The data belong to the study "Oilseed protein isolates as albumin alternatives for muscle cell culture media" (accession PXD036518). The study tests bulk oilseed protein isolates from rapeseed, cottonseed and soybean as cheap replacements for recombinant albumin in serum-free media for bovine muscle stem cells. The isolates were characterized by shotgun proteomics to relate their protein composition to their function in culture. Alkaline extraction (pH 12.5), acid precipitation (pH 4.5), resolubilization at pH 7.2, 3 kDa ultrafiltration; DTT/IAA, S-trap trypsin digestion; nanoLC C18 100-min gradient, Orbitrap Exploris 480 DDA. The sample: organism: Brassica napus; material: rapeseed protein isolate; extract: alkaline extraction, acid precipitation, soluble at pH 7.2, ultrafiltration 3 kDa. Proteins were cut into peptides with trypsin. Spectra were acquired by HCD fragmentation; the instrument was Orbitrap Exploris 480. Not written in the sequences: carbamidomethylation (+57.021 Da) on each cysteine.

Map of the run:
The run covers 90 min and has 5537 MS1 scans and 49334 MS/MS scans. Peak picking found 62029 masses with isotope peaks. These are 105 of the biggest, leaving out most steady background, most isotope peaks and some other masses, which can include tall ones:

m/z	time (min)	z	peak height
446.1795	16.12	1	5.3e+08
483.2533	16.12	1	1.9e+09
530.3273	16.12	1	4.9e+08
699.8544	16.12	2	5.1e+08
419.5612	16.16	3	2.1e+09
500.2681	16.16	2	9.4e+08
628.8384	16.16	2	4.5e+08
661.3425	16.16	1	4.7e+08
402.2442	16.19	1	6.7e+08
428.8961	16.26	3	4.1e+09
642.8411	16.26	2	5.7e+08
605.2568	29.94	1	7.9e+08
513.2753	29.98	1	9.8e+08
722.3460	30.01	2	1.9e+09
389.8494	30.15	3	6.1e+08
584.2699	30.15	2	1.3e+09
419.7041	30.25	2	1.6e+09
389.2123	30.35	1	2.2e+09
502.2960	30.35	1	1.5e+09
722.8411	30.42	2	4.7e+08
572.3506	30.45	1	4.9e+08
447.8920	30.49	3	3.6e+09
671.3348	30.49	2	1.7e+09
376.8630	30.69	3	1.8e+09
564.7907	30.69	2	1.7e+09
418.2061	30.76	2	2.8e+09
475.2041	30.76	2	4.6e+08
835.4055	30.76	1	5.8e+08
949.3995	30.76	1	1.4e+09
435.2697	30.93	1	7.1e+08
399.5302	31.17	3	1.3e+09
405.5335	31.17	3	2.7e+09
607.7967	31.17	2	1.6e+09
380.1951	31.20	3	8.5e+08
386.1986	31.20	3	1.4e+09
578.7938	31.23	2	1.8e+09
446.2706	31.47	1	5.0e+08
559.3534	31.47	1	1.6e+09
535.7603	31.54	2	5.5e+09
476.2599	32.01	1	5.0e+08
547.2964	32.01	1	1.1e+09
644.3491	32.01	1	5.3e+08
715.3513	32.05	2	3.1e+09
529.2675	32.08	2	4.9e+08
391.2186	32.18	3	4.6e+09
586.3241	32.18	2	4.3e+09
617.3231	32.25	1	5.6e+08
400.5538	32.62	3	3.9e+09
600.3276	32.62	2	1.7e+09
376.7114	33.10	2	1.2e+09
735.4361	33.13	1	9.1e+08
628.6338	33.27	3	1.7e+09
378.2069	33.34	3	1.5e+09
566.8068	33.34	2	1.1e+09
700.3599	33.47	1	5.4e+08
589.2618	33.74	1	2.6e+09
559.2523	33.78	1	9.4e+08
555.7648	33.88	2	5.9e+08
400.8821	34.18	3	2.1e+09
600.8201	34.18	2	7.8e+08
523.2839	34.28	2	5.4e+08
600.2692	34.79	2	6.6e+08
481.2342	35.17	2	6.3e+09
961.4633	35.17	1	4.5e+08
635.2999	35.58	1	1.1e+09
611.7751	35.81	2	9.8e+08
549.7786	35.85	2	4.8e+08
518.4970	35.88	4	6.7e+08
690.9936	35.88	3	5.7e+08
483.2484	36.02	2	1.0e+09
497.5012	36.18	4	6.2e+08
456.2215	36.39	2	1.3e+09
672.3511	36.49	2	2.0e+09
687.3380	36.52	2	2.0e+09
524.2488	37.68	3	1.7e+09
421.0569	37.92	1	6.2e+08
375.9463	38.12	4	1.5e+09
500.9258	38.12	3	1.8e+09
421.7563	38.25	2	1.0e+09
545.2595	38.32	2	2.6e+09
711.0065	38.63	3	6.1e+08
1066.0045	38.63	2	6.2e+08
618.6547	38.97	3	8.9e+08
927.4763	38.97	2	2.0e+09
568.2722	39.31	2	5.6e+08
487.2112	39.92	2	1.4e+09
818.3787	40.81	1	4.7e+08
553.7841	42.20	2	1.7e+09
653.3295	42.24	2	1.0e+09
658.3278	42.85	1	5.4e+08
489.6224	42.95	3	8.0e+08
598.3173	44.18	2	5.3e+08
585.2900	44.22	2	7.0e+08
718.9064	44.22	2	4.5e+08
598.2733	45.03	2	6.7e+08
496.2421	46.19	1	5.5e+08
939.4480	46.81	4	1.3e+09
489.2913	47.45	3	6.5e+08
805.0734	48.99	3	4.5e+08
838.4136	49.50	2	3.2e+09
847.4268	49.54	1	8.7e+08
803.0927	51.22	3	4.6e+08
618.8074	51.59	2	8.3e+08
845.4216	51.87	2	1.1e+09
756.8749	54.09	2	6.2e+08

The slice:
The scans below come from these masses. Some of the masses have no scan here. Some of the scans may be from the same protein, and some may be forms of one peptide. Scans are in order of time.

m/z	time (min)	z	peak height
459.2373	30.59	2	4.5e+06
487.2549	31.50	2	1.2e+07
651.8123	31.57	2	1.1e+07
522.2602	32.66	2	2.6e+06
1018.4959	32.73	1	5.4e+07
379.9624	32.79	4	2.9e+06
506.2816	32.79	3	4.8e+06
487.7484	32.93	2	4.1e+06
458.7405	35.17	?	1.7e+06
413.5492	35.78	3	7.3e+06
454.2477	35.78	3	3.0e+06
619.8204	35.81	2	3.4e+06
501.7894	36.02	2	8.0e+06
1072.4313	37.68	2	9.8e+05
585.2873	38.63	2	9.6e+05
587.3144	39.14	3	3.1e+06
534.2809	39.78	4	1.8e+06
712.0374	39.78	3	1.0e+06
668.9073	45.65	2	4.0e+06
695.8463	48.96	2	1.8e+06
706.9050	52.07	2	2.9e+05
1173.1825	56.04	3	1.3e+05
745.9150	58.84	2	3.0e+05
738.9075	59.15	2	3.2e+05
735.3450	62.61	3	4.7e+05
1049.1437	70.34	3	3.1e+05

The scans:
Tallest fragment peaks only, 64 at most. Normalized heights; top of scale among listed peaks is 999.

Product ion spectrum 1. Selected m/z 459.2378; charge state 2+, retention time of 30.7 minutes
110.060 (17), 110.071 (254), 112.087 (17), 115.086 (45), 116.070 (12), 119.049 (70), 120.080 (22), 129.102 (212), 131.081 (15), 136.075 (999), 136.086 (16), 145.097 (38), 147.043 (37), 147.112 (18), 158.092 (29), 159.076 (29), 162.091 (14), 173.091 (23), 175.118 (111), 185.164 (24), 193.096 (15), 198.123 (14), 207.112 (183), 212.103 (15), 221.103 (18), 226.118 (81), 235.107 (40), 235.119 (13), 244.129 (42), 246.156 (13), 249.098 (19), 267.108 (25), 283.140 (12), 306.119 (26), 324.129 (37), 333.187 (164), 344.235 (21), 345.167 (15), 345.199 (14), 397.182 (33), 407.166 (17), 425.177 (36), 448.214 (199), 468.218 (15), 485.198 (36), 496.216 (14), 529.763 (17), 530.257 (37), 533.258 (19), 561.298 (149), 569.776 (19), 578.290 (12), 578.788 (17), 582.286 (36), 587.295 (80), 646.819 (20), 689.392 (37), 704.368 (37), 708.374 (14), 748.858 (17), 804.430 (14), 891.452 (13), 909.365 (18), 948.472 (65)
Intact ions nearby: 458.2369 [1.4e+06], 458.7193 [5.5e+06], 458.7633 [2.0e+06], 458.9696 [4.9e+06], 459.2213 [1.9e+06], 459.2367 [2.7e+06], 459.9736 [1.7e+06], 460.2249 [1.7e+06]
Interpreted peaks: nothing assigned
Leading candidate: unknown
Some peaks fit a peptide that may have been co-isolated: YATGEHPQGSDKLDSAR/4 at m/z 458.72, with y1 175.118, b2 235.107, y2 246.156, y3 333.187, y4 448.214, y5 561.298, y6 689.392, y8 891.452, y9 948.472

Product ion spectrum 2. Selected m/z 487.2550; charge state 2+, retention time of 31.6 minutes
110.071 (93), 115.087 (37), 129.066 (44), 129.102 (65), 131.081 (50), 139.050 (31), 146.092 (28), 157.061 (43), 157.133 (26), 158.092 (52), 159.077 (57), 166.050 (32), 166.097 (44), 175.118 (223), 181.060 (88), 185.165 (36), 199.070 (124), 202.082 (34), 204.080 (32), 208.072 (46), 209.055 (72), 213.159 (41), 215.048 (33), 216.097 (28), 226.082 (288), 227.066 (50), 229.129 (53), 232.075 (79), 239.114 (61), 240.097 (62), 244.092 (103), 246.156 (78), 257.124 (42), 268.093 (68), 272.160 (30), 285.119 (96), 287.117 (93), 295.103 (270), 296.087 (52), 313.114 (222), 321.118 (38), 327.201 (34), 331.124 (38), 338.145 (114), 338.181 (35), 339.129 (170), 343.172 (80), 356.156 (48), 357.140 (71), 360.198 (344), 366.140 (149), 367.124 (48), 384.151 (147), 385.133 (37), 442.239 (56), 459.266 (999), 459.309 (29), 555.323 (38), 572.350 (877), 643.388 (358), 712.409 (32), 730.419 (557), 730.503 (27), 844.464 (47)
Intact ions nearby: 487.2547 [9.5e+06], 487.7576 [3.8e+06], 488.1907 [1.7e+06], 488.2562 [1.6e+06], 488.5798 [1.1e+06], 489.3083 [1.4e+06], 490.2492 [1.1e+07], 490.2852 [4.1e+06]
Interpreted peaks: {"175.118": "y1 +R", "246.156": "y2 +A", "360.198": "y3 +N", "459.266": "y4 +V", "572.350": "y5 +I", "643.388": "y6 +A", "730.419": "y7 +S", "844.464": "y8 +N", "244.092": "b2 +EN", "331.124": "b3 +S", "158.092": "y1-NH3", "229.129": "y2-NH3", "343.172": "y3-NH3", "442.239": "y4-NH3", "555.323": "y5-NH3", "712.409": "y7-H2O", "226.082": "b2-H2O", "227.066": "b2-NH3", "313.114": "b3-H2O", "384.151": "b4-H2O", "385.133": "b4-NH3", "216.097": "a2", "131.081": "internal SA-CO", "159.077": "internal SA", "185.165": "internal IV-CO", "202.082": "internal NS", "213.159": "internal IV", "272.160": "internal SAI", "327.201": "internal IVN"}
Leading candidate: ENSAIVNAR
Probability correct: 99%
From: SHSP domain-containing protein (HID58_090359, A0ABQ7X1U9)

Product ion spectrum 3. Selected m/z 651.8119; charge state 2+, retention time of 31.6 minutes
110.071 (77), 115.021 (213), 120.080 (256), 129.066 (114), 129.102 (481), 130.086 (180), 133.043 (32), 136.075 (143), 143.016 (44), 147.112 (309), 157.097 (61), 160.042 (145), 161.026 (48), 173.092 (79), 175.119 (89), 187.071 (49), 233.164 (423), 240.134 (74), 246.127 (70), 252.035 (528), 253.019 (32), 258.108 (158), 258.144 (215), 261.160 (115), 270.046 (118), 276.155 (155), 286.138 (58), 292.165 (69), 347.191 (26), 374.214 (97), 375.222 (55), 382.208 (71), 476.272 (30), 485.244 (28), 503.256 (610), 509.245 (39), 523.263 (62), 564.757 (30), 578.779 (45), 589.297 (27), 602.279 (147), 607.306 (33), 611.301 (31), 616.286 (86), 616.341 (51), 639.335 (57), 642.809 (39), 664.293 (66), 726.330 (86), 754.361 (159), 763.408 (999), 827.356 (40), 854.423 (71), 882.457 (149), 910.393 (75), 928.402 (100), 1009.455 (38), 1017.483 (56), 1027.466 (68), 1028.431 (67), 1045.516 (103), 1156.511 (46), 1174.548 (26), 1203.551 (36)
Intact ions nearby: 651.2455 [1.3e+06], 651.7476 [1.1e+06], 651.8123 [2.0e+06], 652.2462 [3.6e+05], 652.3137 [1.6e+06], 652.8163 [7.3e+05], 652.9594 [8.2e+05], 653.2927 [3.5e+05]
Interpreted peaks: {"147.112": "y1 +K", "276.155": "y2 +E", "375.222": "y3 +V", "476.272": "y4 +T", "639.335": "y5 +Y", "754.361": "y6 +D", "882.457": "y7 +K", "1045.516": "y8 +Y", "523.263": "y8++", "129.066": "b2 +AG", "258.108": "b3 +E", "664.293": "b6 +YKD", "827.356": "b7 +Y", "928.402": "b8 +T", "1027.466": "b9 +V", "1156.511": "b10 +E", "129.102": "y1-H2O", "130.086": "y1-NH3", "258.144": "y2-H2O", "578.779": "y9-H2O++", "910.393": "b8-H2O", "1009.455": "b9-H2O", "642.809": "precursor-H2O++", "136.075": "immonium Y"}
Leading candidate: AGEYKDYTVEK
Probability correct: 99%
From: hypothetical protein (DARMORV10_C04P65460.1, A0A816JXF1)

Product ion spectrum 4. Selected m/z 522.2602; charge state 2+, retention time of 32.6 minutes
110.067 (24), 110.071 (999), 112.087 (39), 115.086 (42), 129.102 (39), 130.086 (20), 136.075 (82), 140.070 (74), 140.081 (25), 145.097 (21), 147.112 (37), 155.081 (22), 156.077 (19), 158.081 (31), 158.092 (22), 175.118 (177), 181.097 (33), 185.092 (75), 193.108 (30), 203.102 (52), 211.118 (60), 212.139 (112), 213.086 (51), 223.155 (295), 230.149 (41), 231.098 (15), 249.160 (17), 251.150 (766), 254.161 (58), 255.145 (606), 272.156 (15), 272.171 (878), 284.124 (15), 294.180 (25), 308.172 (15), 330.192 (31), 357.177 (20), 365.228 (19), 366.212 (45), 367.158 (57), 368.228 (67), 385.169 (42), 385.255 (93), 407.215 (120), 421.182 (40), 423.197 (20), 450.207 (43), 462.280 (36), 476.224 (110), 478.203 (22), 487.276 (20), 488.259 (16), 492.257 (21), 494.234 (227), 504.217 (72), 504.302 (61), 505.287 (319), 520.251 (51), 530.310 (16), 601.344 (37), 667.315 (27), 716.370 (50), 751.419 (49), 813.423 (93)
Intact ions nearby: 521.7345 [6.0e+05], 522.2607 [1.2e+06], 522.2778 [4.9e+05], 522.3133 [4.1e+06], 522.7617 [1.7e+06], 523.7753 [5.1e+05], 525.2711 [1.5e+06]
Interpreted peaks: {"147.112": "y1 +K", "294.180": "y2 +F", "530.310": "y4 +HV", "601.344": "y5 +A", "716.370": "y6 +D", "813.423": "y7 +P", "407.215": "y7++", "231.098": "b2 +ET", "129.102": "y1-H2O", "130.086": "y1-NH3", "213.086": "b2-H2O", "203.102": "a2", "284.124": "internal PDA", "308.172": "internal AHV", "385.169": "internal TPDA", "421.182": "internal PDAH", "423.197": "internal DAHV", "520.251": "internal PDAHV", "667.315": "internal PDAHVF", "110.071": "immonium H"}
Leading candidate: ETPDAHVFK
Probability correct: 85%
Could also be: something else, probability 15%
From: SHSP domain-containing protein (HID58_090359, A0ABQ7X1U9)

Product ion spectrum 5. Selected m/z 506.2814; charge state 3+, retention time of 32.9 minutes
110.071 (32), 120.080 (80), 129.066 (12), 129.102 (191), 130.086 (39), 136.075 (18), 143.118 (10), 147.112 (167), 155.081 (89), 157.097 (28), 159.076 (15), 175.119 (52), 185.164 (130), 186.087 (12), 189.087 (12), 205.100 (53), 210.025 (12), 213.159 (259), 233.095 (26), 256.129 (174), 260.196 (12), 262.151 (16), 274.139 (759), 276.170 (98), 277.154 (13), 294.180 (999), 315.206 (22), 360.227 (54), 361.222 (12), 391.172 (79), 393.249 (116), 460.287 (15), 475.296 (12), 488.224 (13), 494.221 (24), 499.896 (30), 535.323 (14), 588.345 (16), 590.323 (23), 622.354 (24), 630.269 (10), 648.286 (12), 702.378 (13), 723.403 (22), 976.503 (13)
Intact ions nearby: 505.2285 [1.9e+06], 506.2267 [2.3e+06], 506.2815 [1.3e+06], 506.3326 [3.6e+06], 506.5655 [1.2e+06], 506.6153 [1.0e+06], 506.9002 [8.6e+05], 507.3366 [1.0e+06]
Interpreted peaks: {"175.119": "y1 +R", "475.296": "y4 +TAK", "590.323": "y5 +D", "976.503": "y9", "702.378": "y13++", "143.118": "a2"}
Leading candidate: LGELKDSAIDTAKR
Probability correct: 90%
From: hypothetical protein (DARMORV10_C04P65460.1, A0A816JXF1)

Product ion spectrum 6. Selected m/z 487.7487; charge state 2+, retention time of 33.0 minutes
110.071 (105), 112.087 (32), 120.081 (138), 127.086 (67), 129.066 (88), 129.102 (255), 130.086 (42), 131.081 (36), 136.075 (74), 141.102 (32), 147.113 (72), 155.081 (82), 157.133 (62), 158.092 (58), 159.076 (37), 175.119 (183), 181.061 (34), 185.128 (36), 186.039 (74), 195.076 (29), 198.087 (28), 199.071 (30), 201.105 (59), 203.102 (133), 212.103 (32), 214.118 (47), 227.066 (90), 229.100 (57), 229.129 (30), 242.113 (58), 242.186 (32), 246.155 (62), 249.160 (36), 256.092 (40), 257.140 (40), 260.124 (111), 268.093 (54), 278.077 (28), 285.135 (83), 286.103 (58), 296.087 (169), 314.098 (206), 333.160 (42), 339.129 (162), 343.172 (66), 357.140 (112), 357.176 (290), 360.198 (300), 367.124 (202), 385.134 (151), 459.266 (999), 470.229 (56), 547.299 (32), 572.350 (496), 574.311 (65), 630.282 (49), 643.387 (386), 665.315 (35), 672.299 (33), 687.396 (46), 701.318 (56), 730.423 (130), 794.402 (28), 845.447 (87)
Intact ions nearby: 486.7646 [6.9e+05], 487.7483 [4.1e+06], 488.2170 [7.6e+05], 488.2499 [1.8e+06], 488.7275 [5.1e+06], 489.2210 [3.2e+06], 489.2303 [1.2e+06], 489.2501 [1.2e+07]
Relative to scan 2, the neutral mass is about 0.99 Da heavier. The peaks in common include scan 2's y1, y2, y3, y4, y5, y6 and y7. Shifted by that mass: that scan's y8 to 845.447.
Interpreted peaks: {"175.119": "y1 +R", "246.155": "y2 +A", "360.198": "y3 +N", "459.266": "y4 +V", "572.350": "y5 +I", "643.387": "y6 +A", "730.423": "y7 +S", "845.447": "y8 +N(+0.98)", "158.092": "y1-NH3", "229.129": "y2-NH3", "343.172": "y3-NH3", "227.066": "b2-H2O", "314.098": "b3-H2O", "385.134": "b4-H2O", "131.081": "internal SA-CO", "157.133": "internal AI-CO", "159.076": "internal SA", "185.128": "internal AI", "214.118": "internal VN", "112.087": "immonium R-NH3"}
Leading candidate: EN(+0.98)SAIVNAR
Probability correct: 99%
From: SHSP domain-containing protein (HID58_090359, A0ABQ7X1U9)

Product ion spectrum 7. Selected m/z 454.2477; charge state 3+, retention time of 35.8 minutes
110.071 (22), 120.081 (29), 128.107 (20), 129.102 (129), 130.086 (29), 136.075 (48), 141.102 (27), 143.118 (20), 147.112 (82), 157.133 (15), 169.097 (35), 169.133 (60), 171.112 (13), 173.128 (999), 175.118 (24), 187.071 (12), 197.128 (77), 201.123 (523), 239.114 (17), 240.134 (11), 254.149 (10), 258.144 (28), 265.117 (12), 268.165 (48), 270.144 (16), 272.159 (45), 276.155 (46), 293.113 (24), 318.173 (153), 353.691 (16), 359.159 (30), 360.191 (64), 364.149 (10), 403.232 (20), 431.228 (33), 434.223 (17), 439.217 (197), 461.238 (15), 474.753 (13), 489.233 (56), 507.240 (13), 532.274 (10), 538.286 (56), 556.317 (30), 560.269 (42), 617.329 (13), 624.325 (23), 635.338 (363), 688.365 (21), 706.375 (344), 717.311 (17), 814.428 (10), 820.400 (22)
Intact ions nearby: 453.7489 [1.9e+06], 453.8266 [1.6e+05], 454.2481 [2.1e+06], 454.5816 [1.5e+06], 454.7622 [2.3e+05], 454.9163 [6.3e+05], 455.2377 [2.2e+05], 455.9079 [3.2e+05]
Relative to scan 5, this peptide measures about 156.10 Da lighter. Moved by the same mass, divided by the ion's charge: scan 5's y5 to 434.223 (y4 here), y9 to 820.400 (y8 here), y13++ to 624.325 (y12++ here).
Interpreted peaks: {"147.112": "y1 +K", "434.223": "y4 +DTA", "820.400": "y8", "474.753": "y9++ +K", "624.325": "y12++ +GEL", "171.112": "b2 +LG", "814.428": "b8", "129.102": "y1-H2O", "130.086": "y1-NH3", "201.123": "y2-NH3", "143.118": "a2", "272.159": "a3"}
Leading candidate: LGELKDSAIDTAK
Probability correct: 99%
From: hypothetical protein (DARMORV10_C04P65460.1, A0A816JXF1)

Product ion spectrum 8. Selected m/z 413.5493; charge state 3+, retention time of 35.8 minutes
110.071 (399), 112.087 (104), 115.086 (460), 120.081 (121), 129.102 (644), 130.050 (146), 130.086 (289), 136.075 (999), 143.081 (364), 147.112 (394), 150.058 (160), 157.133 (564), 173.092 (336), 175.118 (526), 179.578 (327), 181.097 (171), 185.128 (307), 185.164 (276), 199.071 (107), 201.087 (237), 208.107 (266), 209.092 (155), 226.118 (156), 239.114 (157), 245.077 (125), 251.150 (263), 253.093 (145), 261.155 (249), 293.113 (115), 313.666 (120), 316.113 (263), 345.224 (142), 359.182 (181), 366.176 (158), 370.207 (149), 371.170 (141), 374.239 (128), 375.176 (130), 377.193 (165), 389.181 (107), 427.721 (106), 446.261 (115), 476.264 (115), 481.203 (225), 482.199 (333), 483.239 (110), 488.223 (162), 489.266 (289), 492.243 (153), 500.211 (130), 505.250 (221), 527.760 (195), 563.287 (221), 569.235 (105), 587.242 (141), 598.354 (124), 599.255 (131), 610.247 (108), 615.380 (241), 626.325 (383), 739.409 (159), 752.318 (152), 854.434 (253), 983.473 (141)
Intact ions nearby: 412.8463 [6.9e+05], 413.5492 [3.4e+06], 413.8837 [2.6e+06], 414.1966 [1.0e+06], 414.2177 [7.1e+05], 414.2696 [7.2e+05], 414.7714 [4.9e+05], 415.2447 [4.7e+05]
Interpreted peaks: {"147.112": "y1 +K", "261.155": "y2 +N", "374.239": "y3 +I", "489.266": "y4 +D", "626.325": "y5 +H", "313.666": "y5++", "739.409": "y6 +L", "370.207": "y6++", "854.434": "y7 +D", "427.721": "y7++", "983.473": "y8 +E", "492.243": "y8++", "527.760": "y9++ +A", "185.128": "b2 +LA", "129.102": "y1-H2O", "130.086": "y1-NH3", "483.239": "y8-H2O++", "157.133": "a2", "316.113": "internal AED", "366.176": "internal DLH", "481.203": "internal DLHD", "110.071": "immonium H"}
Leading candidate: LAAEDLHDINK
Probability correct: 99%
From: hypothetical protein (DARMORV10_C04P65460.1, A0A816JXF1)

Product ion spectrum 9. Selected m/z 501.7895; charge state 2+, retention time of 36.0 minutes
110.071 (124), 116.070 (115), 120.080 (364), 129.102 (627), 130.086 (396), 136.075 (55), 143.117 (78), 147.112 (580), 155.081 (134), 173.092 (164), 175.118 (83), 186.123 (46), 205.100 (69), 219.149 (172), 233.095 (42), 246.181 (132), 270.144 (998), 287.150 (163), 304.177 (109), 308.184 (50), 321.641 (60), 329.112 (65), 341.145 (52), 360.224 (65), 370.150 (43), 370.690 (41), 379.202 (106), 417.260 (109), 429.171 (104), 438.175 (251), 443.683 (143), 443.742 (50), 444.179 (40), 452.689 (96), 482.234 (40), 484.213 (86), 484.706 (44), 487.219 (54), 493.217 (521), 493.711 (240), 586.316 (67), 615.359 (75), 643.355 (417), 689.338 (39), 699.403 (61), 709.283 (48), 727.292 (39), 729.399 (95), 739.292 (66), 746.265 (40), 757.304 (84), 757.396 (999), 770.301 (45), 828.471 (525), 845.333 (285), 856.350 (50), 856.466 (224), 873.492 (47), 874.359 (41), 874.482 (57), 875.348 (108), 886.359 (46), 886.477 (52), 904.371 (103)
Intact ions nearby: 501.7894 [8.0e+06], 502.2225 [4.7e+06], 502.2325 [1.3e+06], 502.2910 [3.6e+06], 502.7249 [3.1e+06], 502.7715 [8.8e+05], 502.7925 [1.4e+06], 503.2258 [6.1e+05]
Interpreted peaks: {"147.112": "y1 +K", "246.181": "y2 +V", "360.224": "y3 +N", "586.316": "y5 +PE", "699.403": "y6 +L", "304.177": "b2 +FR", "417.260": "b3 +L", "643.355": "b5 +PE", "757.396": "b6 +N", "379.202": "b6++", "856.466": "b7 +V", "129.102": "y1-H2O", "130.086": "y1-NH3", "287.150": "b2-NH3", "370.690": "b6-NH3++", "615.359": "a5", "729.399": "a6", "828.471": "a7", "341.145": "internal PEN", "120.080": "immonium F"}
Leading candidate: FRLPENVK
Probability correct: 98%
From: SHSP domain-containing protein (HID58_090359, A0ABQ7X1U9)

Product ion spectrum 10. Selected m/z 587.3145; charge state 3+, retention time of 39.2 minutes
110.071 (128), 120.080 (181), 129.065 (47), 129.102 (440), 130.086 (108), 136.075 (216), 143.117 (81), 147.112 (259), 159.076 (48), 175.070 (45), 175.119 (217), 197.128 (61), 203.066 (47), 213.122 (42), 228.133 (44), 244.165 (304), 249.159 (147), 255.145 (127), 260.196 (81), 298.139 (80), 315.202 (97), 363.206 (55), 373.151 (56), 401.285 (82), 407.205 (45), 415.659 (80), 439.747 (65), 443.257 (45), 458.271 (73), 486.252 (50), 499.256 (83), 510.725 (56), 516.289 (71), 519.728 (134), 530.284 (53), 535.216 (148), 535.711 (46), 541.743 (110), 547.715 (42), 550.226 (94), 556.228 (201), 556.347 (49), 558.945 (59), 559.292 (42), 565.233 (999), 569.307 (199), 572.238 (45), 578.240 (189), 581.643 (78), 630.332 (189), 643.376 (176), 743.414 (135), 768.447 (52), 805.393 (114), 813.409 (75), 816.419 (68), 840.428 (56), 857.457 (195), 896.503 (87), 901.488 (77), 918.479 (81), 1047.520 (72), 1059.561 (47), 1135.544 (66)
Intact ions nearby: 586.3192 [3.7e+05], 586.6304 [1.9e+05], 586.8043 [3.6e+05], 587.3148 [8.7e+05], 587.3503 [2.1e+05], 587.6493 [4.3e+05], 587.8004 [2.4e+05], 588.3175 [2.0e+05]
Interpreted peaks: {"147.112": "y1 +K", "260.196": "y2 +L", "805.393": "y7", "918.479": "y8 +I", "1047.520": "y9 +E", "816.419": "y14++", "486.252": "b4", "129.102": "y1-H2O", "130.086": "y1-NH3", "581.643": "precursor-NH3+++"}
Leading candidate: KEEVKVEIEDDSVLK
Probability correct: 90%
From: SHSP domain-containing protein (HID58_090359, A0ABQ7X1U9)
Another precursor seems to contribute: DSLNLNNQVR/2 at m/z 586.80, with y1 175.119, b2 203.066, y4 516.289, y5 630.332, y6 743.414, y7 857.457

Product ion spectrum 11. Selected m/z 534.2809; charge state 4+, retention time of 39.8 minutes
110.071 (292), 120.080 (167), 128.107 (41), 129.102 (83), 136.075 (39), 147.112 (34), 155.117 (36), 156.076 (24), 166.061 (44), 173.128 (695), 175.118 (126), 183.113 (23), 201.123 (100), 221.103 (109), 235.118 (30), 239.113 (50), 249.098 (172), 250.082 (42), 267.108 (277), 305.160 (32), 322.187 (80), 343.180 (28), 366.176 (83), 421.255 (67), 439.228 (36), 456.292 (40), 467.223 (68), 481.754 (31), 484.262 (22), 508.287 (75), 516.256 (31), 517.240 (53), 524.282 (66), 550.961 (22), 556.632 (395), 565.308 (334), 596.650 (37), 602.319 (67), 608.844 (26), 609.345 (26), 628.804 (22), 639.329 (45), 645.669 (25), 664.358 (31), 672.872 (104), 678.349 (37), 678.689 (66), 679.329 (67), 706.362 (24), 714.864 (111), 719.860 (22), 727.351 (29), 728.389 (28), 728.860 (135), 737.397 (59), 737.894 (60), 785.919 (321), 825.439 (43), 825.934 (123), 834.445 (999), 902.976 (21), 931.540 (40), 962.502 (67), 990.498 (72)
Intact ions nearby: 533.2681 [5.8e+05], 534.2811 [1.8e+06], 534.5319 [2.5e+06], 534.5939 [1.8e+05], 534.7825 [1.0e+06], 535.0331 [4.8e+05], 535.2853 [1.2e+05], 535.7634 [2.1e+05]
Interpreted peaks: {"175.118": "y1 +R", "322.187": "y2 +F", "421.255": "y3 +V", "508.287": "y4 +S", "565.308": "y5 +G", "931.540": "y9", "608.844": "y11++ +ER", "672.872": "y12++ +Q", "737.397": "y13++ +E", "785.919": "y14++ +P", "524.282": "y14+++", "834.445": "y15++ +P", "556.632": "y15+++", "902.976": "y16++ +H", "602.319": "y16+++", "678.349": "y18+++ +VE", "201.123": "b2 +TV", "467.223": "b4 +EH", "679.329": "b12++", "728.860": "b13++ +V", "305.160": "y2-NH3", "664.358": "y12-NH3++", "728.389": "y13-H2O++", "825.439": "y15-H2O++", "825.934": "y15-NH3++", "183.113": "b2-H2O", "719.860": "b13-H2O++", "173.128": "a2", "439.228": "a4", "235.118": "internal HP", "239.113": "internal EH-CO", "249.098": "internal EH-H2O", "267.108": "internal EH", "366.176": "internal VEH", "110.071": "immonium H", "120.080": "immonium F", "609.345": "y11++ isotope", "678.689": "y18+++ isotope", "737.894": "y13++ isotope"}
Leading candidate: TVEHPPEQERPGVIGSVFR
Probability correct: 99%
From: hypothetical protein (DARMORV10_C04P65460.1, A0A816JXF1)

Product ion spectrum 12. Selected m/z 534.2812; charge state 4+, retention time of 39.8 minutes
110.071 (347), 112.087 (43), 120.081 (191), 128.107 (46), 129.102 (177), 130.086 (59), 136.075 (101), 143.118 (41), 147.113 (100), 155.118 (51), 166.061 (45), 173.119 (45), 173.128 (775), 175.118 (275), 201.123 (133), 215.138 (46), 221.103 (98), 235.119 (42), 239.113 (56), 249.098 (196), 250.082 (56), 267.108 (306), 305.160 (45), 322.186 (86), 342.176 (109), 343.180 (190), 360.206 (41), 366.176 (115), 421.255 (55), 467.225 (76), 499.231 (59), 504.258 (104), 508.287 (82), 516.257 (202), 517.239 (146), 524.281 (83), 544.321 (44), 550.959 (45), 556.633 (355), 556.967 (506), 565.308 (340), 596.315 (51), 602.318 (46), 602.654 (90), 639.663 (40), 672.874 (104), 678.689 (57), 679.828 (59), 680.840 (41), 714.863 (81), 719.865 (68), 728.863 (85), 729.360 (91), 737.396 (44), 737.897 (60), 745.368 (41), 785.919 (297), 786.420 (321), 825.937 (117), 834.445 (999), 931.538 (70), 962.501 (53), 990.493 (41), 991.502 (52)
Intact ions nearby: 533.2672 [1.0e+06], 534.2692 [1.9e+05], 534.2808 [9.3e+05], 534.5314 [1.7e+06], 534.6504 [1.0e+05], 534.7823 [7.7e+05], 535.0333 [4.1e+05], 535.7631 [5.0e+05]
Same precursor as scan 11 and at about the same time. The peaks in common include scan 11's y9, y12++, y13++, y14++, y14+++, y15++, y15+++ and y16+++.
Interpreted peaks: {"175.118": "y1 +R", "322.186": "y2 +F", "421.255": "y3 +V", "508.287": "y4 +S", "565.308": "y5 +G", "931.538": "y9", "544.321": "y10++ +R", "672.874": "y12++ +QE", "737.396": "y13++ +E", "785.919": "y14++ +P", "524.281": "y14+++", "834.445": "y15++ +P", "556.633": "y15+++", "602.318": "y16+++ +H", "201.123": "b2 +TV", "467.225": "b4 +EH", "728.863": "b13++", "305.160": "y2-NH3", "825.937": "y15-NH3++", "173.128": "a2", "235.119": "internal HP", "239.113": "internal EH-CO", "249.098": "internal EH-H2O", "267.108": "internal EH", "366.176": "internal VEH", "110.071": "immonium H", "112.087": "immonium R-NH3", "120.081": "immonium F", "556.967": "y15+++ isotope", "602.654": "y16+++ isotope", "729.360": "b13++ isotope", "737.897": "y13++ isotope", "786.420": "y14++ isotope"}
Leading candidate: TVEHPPEQERPGVIGSVFR
Probability correct: 99%
From: hypothetical protein (DARMORV10_C04P65460.1, A0A816JXF1)

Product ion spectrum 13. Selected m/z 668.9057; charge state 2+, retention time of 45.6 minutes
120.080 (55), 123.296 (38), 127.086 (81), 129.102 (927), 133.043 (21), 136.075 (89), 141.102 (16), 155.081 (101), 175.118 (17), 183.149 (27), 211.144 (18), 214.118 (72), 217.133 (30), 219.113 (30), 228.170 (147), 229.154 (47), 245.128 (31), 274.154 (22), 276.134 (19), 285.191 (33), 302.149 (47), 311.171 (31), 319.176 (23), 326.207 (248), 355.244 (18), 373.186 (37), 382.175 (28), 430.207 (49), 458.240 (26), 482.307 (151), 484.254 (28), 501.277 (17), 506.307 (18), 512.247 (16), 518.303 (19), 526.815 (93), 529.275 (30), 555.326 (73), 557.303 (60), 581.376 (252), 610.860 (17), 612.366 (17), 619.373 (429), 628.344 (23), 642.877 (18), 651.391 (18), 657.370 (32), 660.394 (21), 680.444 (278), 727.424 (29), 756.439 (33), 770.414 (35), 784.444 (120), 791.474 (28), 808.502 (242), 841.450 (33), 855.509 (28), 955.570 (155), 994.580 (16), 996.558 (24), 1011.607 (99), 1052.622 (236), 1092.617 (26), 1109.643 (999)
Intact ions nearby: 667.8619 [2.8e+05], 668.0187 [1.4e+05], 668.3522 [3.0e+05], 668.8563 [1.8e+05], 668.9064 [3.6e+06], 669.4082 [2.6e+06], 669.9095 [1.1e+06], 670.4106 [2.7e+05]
Interpreted peaks: nothing assigned
Leading candidate: not identified

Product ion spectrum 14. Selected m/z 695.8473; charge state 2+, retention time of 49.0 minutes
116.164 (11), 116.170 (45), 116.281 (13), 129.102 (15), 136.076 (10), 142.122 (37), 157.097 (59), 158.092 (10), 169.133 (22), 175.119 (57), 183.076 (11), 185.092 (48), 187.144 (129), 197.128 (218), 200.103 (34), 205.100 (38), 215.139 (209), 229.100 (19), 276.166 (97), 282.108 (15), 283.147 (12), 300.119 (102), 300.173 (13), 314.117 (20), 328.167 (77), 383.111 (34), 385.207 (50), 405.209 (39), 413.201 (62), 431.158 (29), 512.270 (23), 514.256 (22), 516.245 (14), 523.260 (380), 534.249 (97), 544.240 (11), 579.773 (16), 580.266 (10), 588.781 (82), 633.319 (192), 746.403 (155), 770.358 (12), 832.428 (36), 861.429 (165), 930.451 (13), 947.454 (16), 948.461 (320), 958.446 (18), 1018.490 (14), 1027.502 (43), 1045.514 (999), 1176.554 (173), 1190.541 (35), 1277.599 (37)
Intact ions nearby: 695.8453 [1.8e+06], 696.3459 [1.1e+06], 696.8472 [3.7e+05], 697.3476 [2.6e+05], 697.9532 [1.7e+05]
Interpreted peaks: {"175.119": "y1 +R", "276.166": "y2 +T", "405.209": "y3 +E", "534.249": "y4 +E", "633.319": "y5 +V", "746.403": "y6 +I", "861.429": "y7 +D", "948.461": "y8 +S", "1045.514": "y9 +P", "523.260": "y9++", "1176.554": "y10 +M", "588.781": "y10++", "1277.599": "y11 +T", "215.139": "b2 +LT", "158.092": "y1-NH3", "516.245": "y4-H2O", "930.451": "y8-H2O", "1027.502": "y9-H2O", "514.256": "y9-H2O++", "579.773": "y10-H2O++", "580.266": "y10-NH3++", "197.128": "b2-H2O", "328.167": "b3-H2O", "187.144": "a2", "157.097": "internal PS-CO", "185.092": "internal PS", "229.100": "internal MP", "282.108": "internal PSD-H2O", "300.119": "internal PSD", "413.201": "internal PSDI", "431.158": "internal MPSD", "512.270": "internal PSDIV"}
Leading candidate: LTMPSDIVEETR
Probability correct: 99%
From: hypothetical protein (DARMORV10_C04P65460.1, A0A816JXF1)

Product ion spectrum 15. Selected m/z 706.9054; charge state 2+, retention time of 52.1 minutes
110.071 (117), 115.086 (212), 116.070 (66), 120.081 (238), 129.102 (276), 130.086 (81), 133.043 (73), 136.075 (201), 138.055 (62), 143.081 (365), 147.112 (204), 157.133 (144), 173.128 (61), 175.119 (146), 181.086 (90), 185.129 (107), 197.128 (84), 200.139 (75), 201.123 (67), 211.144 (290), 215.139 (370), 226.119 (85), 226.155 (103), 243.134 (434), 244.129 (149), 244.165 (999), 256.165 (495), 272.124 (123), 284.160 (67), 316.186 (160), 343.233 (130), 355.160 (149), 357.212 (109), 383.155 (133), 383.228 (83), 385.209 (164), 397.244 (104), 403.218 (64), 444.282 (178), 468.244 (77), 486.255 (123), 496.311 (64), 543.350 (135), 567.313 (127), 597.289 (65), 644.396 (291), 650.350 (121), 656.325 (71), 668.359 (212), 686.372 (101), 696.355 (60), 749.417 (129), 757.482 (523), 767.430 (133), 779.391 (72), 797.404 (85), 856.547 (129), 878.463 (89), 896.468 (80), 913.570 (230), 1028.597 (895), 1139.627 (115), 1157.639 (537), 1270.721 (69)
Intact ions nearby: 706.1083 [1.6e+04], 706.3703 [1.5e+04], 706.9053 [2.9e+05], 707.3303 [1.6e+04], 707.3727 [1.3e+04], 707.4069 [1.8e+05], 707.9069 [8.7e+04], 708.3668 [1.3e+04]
Interpreted peaks: {"147.112": "y1 +K", "244.165": "y2 +P", "343.233": "y3 +V", "444.282": "y4 +T", "543.350": "y5 +V", "644.396": "y6 +T", "757.482": "y7 +L", "856.547": "y8 +V", "913.570": "y9 +G", "1028.597": "y10 +N(+0.98)", "1157.639": "y11 +E", "1270.721": "y12 +L", "143.081": "b2 +AA", "256.165": "b3 +L", "385.209": "b4 +E", "656.325": "b7 +N(+0.98)GV", "129.102": "y1-H2O", "130.086": "y1-NH3", "226.155": "y2-H2O", "1139.627": "y11-H2O", "115.086": "a2", "357.212": "a4", "157.133": "internal AL-CO", "173.128": "internal TV-CO", "185.129": "internal AL", "197.128": "internal VP", "201.123": "internal TV", "215.139": "internal LT", "243.134": "internal LE", "272.124": "internal N(+0.98)GV", "397.244": "internal VTVP"}
Leading candidate: AALEN(+0.98)GVLTVTVPK
Probability correct: 99%
From: SHSP domain-containing protein (HID58_090359, A0ABQ7X1U9)

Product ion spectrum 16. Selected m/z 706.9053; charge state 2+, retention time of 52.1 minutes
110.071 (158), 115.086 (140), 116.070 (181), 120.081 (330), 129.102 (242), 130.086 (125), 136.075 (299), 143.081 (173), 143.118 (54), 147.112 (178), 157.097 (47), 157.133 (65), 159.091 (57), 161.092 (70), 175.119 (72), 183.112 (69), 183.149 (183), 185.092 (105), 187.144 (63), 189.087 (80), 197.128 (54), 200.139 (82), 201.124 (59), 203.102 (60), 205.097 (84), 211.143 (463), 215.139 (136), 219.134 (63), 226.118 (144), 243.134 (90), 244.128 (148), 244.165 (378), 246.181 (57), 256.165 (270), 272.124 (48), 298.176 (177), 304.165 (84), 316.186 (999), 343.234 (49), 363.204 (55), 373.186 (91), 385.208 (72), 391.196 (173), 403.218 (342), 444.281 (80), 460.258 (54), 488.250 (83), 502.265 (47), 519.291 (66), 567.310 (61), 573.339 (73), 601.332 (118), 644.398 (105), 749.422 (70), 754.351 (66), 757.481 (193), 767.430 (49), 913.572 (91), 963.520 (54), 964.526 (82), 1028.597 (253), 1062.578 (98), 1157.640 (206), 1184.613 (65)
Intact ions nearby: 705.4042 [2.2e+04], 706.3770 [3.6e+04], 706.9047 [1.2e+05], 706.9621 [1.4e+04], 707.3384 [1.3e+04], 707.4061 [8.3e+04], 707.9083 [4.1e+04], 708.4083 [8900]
The same precursor as scan 15 and at about the same time. Shared peaks include that scan's y2, y3, y4, y6, y7, y9, y10 and y11.
Interpreted peaks: {"147.112": "y1 +K", "244.165": "y2 +P", "343.234": "y3 +V", "444.281": "y4 +T", "644.398": "y6 +TV", "757.481": "y7 +L", "913.572": "y9 +GV", "1028.597": "y10 +N(+0.98)", "1157.640": "y11 +E", "143.081": "b2 +AA", "256.165": "b3 +L", "385.208": "b4 +E", "129.102": "y1-H2O", "130.086": "y1-NH3", "115.086": "a2", "272.124": "internal N(+0.98)GV", "298.176": "internal TVP"}
Leading candidate: AALEN(+0.98)GVLTVTVPK
Probability correct: 90%
From: SHSP domain-containing protein (HID58_090359, A0ABQ7X1U9)

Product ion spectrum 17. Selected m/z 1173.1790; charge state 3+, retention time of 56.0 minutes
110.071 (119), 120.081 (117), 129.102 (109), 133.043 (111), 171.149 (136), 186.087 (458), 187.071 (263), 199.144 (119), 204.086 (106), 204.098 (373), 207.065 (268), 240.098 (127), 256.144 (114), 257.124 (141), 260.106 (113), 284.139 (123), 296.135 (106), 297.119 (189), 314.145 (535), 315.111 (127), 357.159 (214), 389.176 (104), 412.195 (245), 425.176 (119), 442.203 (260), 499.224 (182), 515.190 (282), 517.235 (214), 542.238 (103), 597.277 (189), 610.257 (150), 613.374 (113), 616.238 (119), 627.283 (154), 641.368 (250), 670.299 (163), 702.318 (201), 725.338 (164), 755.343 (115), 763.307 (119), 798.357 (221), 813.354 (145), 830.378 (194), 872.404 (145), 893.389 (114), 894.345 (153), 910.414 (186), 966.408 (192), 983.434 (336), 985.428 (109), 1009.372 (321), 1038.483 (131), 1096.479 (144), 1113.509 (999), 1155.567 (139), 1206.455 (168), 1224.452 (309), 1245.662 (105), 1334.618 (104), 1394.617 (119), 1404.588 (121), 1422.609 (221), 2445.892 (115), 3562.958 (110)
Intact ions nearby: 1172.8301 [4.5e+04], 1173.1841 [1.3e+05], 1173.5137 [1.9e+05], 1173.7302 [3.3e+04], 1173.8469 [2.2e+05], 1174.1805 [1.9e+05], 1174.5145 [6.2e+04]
Interpreted peaks: nothing assigned
Leading candidate: no reliable match

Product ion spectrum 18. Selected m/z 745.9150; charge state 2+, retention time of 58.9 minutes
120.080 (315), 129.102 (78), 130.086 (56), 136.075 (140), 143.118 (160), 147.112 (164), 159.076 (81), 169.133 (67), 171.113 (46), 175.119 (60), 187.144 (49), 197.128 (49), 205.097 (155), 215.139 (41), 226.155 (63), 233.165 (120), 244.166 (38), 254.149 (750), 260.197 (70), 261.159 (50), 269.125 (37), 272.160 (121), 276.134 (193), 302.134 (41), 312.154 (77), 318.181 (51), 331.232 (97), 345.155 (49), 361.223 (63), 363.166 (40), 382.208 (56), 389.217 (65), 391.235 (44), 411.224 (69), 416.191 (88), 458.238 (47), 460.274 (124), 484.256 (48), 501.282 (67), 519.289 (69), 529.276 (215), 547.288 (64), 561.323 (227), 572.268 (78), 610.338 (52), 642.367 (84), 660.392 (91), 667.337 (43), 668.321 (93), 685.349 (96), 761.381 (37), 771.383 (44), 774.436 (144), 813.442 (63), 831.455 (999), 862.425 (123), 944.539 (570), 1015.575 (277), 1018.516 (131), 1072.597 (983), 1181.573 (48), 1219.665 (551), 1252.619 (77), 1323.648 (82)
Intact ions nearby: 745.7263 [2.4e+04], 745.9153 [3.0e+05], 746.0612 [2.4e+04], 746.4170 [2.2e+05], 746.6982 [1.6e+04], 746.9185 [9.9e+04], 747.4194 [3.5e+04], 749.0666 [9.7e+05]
Interpreted peaks: {"147.112": "y1 +K", "260.197": "y2 +I", "331.232": "y3 +A", "460.274": "y4 +E", "561.323": "y5 +T", "660.392": "y6 +V", "774.436": "y7 +N", "831.455": "y8 +G", "944.539": "y9 +L", "1015.575": "y10 +A", "1072.597": "y11 +G", "1219.665": "y12 +F", "610.338": "y12++", "159.076": "b2 +GT", "272.160": "b3 +I", "547.288": "b6 +FGA", "129.102": "y1-H2O", "130.086": "y1-NH3", "813.442": "y8-H2O", "254.149": "b3-H2O", "458.238": "b5-H2O", "529.276": "b6-H2O", "244.166": "a3", "519.289": "a6", "143.118": "internal LG-CO", "171.113": "internal LG", "187.144": "internal TI-CO", "197.128": "internal TI-H2O", "205.097": "internal FG", "215.139": "internal TI", "233.165": "internal IF-CO", "261.159": "internal IF", "276.134": "internal FGA", "302.134": "internal TEA", "318.181": "internal IFG", "389.217": "internal IFGA", "120.080": "immonium F"}
Leading candidate: GTIFGALGNVTEAIK
Probability correct: 80%
Could also be: GTIFGAIGNVTEAIK, probability 20%
From: a variant or close relative of hypothetical protein (DARMORV10_C04P65460.1, A0A816JXF1)

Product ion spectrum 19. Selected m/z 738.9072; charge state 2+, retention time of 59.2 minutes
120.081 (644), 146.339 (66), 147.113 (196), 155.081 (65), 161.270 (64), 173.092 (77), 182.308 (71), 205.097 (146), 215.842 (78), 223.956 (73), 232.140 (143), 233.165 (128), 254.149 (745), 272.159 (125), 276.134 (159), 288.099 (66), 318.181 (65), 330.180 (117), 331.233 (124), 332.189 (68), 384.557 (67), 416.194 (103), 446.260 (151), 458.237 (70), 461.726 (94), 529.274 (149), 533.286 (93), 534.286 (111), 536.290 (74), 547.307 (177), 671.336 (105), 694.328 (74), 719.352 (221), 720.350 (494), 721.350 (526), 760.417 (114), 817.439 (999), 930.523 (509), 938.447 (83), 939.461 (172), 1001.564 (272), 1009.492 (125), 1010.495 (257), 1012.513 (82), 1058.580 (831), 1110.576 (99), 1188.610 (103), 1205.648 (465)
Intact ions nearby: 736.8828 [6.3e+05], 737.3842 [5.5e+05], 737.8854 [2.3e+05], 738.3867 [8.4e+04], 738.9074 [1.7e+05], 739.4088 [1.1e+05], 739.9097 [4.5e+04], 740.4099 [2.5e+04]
Interpreted peaks: {"147.113": "y1 +K", "331.233": "y3 +AI", "446.260": "y4 +D", "547.307": "y5 +T", "760.417": "y7 +NV", "817.439": "y8 +G", "1001.564": "y10 +AL", "1058.580": "y11 +G", "1205.648": "y12 +F", "272.159": "b3 +GTI", "254.149": "b3-H2O", "458.237": "b5-H2O", "529.274": "b6-H2O", "205.097": "internal FG", "276.134": "internal FGA", "318.181": "internal IFG", "120.081": "immonium F"}
Leading candidate: GTIFGALGNVTDAIK
Probability correct: 99%
From: hypothetical protein (DARMORV10_C04P65460.1, A0A816JXF1)

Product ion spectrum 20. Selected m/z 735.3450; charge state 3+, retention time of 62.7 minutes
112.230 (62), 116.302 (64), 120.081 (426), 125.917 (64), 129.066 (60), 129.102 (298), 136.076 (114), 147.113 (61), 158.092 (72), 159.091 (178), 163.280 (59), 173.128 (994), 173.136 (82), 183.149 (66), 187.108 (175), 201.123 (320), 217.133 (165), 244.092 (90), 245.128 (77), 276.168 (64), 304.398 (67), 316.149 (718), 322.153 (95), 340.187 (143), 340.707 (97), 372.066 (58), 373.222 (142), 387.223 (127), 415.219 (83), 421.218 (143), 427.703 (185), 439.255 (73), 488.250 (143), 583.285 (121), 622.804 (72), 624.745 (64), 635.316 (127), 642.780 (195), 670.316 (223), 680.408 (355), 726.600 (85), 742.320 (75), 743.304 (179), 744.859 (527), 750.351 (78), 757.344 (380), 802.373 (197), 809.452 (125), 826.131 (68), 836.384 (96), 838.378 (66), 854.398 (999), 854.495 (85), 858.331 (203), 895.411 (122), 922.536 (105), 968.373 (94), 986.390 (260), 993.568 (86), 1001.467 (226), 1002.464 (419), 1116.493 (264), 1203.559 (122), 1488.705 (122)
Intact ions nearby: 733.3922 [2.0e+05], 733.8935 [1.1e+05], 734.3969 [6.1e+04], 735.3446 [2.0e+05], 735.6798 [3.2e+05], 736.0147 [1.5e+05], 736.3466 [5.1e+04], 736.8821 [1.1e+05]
Interpreted peaks: {"583.285": "y5", "670.316": "y6 +S", "757.344": "y7 +S", "854.398": "y8 +P", "427.703": "y8++", "1001.467": "y9 +F", "1116.493": "y10 +D", "622.804": "y11++ +K", "1488.705": "y13 +PF", "744.859": "y13++", "802.373": "y14++ +D", "895.411": "y15++ +W", "1002.464": "y17++ +DV", "201.123": "b2 +SL", "316.149": "b3 +D", "415.219": "b4 +V", "1203.559": "b10", "158.092": "y1-NH3", "836.384": "y8-H2O", "173.128": "a2", "387.223": "a4", "217.133": "internal PF-CO", "245.128": "internal PF", "276.168": "internal FK", "373.222": "internal PFK", "488.250": "internal DPFK", "635.316": "internal PFKDF", "120.081": "immonium F", "159.091": "immonium W"}
Leading candidate: SLDVWDPFKDFPSSSSFSR
Probability correct: 99%
From: SHSP domain-containing protein (HID58_090359, A0ABQ7X1U9)

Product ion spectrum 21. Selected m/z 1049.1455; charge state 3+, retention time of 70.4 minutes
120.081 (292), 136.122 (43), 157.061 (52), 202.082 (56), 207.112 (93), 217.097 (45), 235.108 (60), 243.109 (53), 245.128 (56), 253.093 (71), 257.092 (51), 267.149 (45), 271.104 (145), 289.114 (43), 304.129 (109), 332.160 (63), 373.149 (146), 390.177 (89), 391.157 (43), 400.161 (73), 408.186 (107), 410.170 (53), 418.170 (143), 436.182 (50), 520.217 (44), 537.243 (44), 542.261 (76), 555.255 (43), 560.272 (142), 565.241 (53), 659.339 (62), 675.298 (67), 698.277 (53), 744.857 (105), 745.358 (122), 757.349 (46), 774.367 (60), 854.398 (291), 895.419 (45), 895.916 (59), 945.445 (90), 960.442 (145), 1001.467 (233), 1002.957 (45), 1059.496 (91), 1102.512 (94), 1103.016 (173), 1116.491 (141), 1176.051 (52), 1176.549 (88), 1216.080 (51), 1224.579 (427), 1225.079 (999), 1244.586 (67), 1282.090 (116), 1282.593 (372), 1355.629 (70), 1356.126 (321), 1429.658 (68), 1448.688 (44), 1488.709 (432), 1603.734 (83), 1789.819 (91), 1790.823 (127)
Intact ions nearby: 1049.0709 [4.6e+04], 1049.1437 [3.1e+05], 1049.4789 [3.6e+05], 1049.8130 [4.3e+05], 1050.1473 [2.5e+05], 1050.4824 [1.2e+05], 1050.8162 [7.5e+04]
Relative to scan 20, this peptide measures about 941.40 Da heavier. The peaks in common include that scan's y7, y8, y9, y10, y13, y13++ and y15++.
Interpreted peaks: {"757.349": "y7", "854.398": "y8 +P", "1001.467": "y9 +F", "1116.491": "y10 +D", "1244.586": "y11 +K", "1488.709": "y13 +PF", "744.857": "y13++", "1603.734": "y14 +D", "1789.819": "y15 +W", "895.419": "y15++", "1102.512": "y19++", "1176.051": "y20++ +F", "1224.579": "y21++ +P", "1355.629": "y23++ +FD", "202.082": "b3 +GGS", "289.114": "b4 +S", "436.182": "b5 +F", "698.277": "b7 +FD", "271.104": "b4-H2O", "418.170": "b5-H2O", "565.241": "b6-H2O", "408.186": "a5", "207.112": "internal SF-CO", "217.097": "internal SF-H2O", "235.108": "internal SF", "245.128": "internal PF", "332.160": "internal PFS", "410.170": "internal FFD", "560.272": "internal PFSLD", "659.339": "internal PFSLDV", "120.081": "immonium F", "745.358": "y13++ isotope", "895.916": "y15++ isotope", "1103.016": "y19++ isotope", "1176.549": "y20++ isotope", "1225.079": "y21++ isotope", "1790.823": "y15 isotope"}
Leading candidate: GGSSFFDPFSLDVWDPFKDFPSSSSFSR
Probability correct: 99%
From: SHSP domain-containing protein (HID58_090359, A0ABQ7X1U9)

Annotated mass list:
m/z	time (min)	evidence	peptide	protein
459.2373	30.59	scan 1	unassigned	-
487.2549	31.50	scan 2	ENSAIVNAR	SHSP domain-containing protein (A0ABQ7X1U9)
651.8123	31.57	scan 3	AGEYKDYTVEK	hypothetical protein (A0A816JXF1)
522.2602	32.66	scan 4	ETPDAHVFK	SHSP domain-containing protein (A0ABQ7X1U9)
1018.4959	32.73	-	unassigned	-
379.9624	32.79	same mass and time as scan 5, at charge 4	LGELKDSAIDTAKR	hypothetical protein (A0A816JXF1)
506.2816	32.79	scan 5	LGELKDSAIDTAKR	hypothetical protein (A0A816JXF1)
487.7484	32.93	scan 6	EN(+0.98)SAIVNAR	SHSP domain-containing protein (A0ABQ7X1U9)
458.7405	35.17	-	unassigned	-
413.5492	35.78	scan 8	LAAEDLHDINK	hypothetical protein (A0A816JXF1)
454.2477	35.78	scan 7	LGELKDSAIDTAK	hypothetical protein (A0A816JXF1)
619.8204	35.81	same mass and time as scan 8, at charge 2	LAAEDLHDINK	hypothetical protein (A0A816JXF1)
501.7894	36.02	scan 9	FRLPENVK	SHSP domain-containing protein (A0ABQ7X1U9)
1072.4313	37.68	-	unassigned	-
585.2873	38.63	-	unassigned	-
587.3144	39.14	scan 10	KEEVKVEIEDDSVLK	SHSP domain-containing protein (A0ABQ7X1U9)
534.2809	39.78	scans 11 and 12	TVEHPPEQERPGVIGSVFR	hypothetical protein (A0A816JXF1)
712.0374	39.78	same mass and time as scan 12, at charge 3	TVEHPPEQERPGVIGSVFR	hypothetical protein (A0A816JXF1)
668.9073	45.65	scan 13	unassigned	-
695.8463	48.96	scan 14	LTMPSDIVEETR	hypothetical protein (A0A816JXF1)
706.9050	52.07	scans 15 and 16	AALEN(+0.98)GVLTVTVPK	SHSP domain-containing protein (A0ABQ7X1U9)
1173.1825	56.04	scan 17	unassigned	-
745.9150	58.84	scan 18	GTIFGALGNVTEAIK (I or L uncertain)	a variant or close relative of hypothetical protein (A0A816JXF1)
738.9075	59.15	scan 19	GTIFGALGNVTDAIK	hypothetical protein (A0A816JXF1)
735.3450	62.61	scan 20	SLDVWDPFKDFPSSSSFSR	SHSP domain-containing protein (A0ABQ7X1U9)
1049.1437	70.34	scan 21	GGSSFFDPFSLDVWDPFKDFPSSSSFSR	SHSP domain-containing protein (A0ABQ7X1U9)

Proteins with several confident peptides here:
- Scans 2, 4, 6, 9, 10, 15, 16, 20 and 21: 7 peptides of SHSP domain-containing protein (HID58_090359, A0ABQ7X1U9). These scans cover residues 121-157, 162-170, 178-192, 222-229 and 421-434 of its 449 residues.
- Scans 3, 5, 7, 8, 11, 12, 14, 18 and 19: 8 peptides of hypothetical protein (DARMORV10_C04P65460.1, A0A816JXF1) or of its close relatives.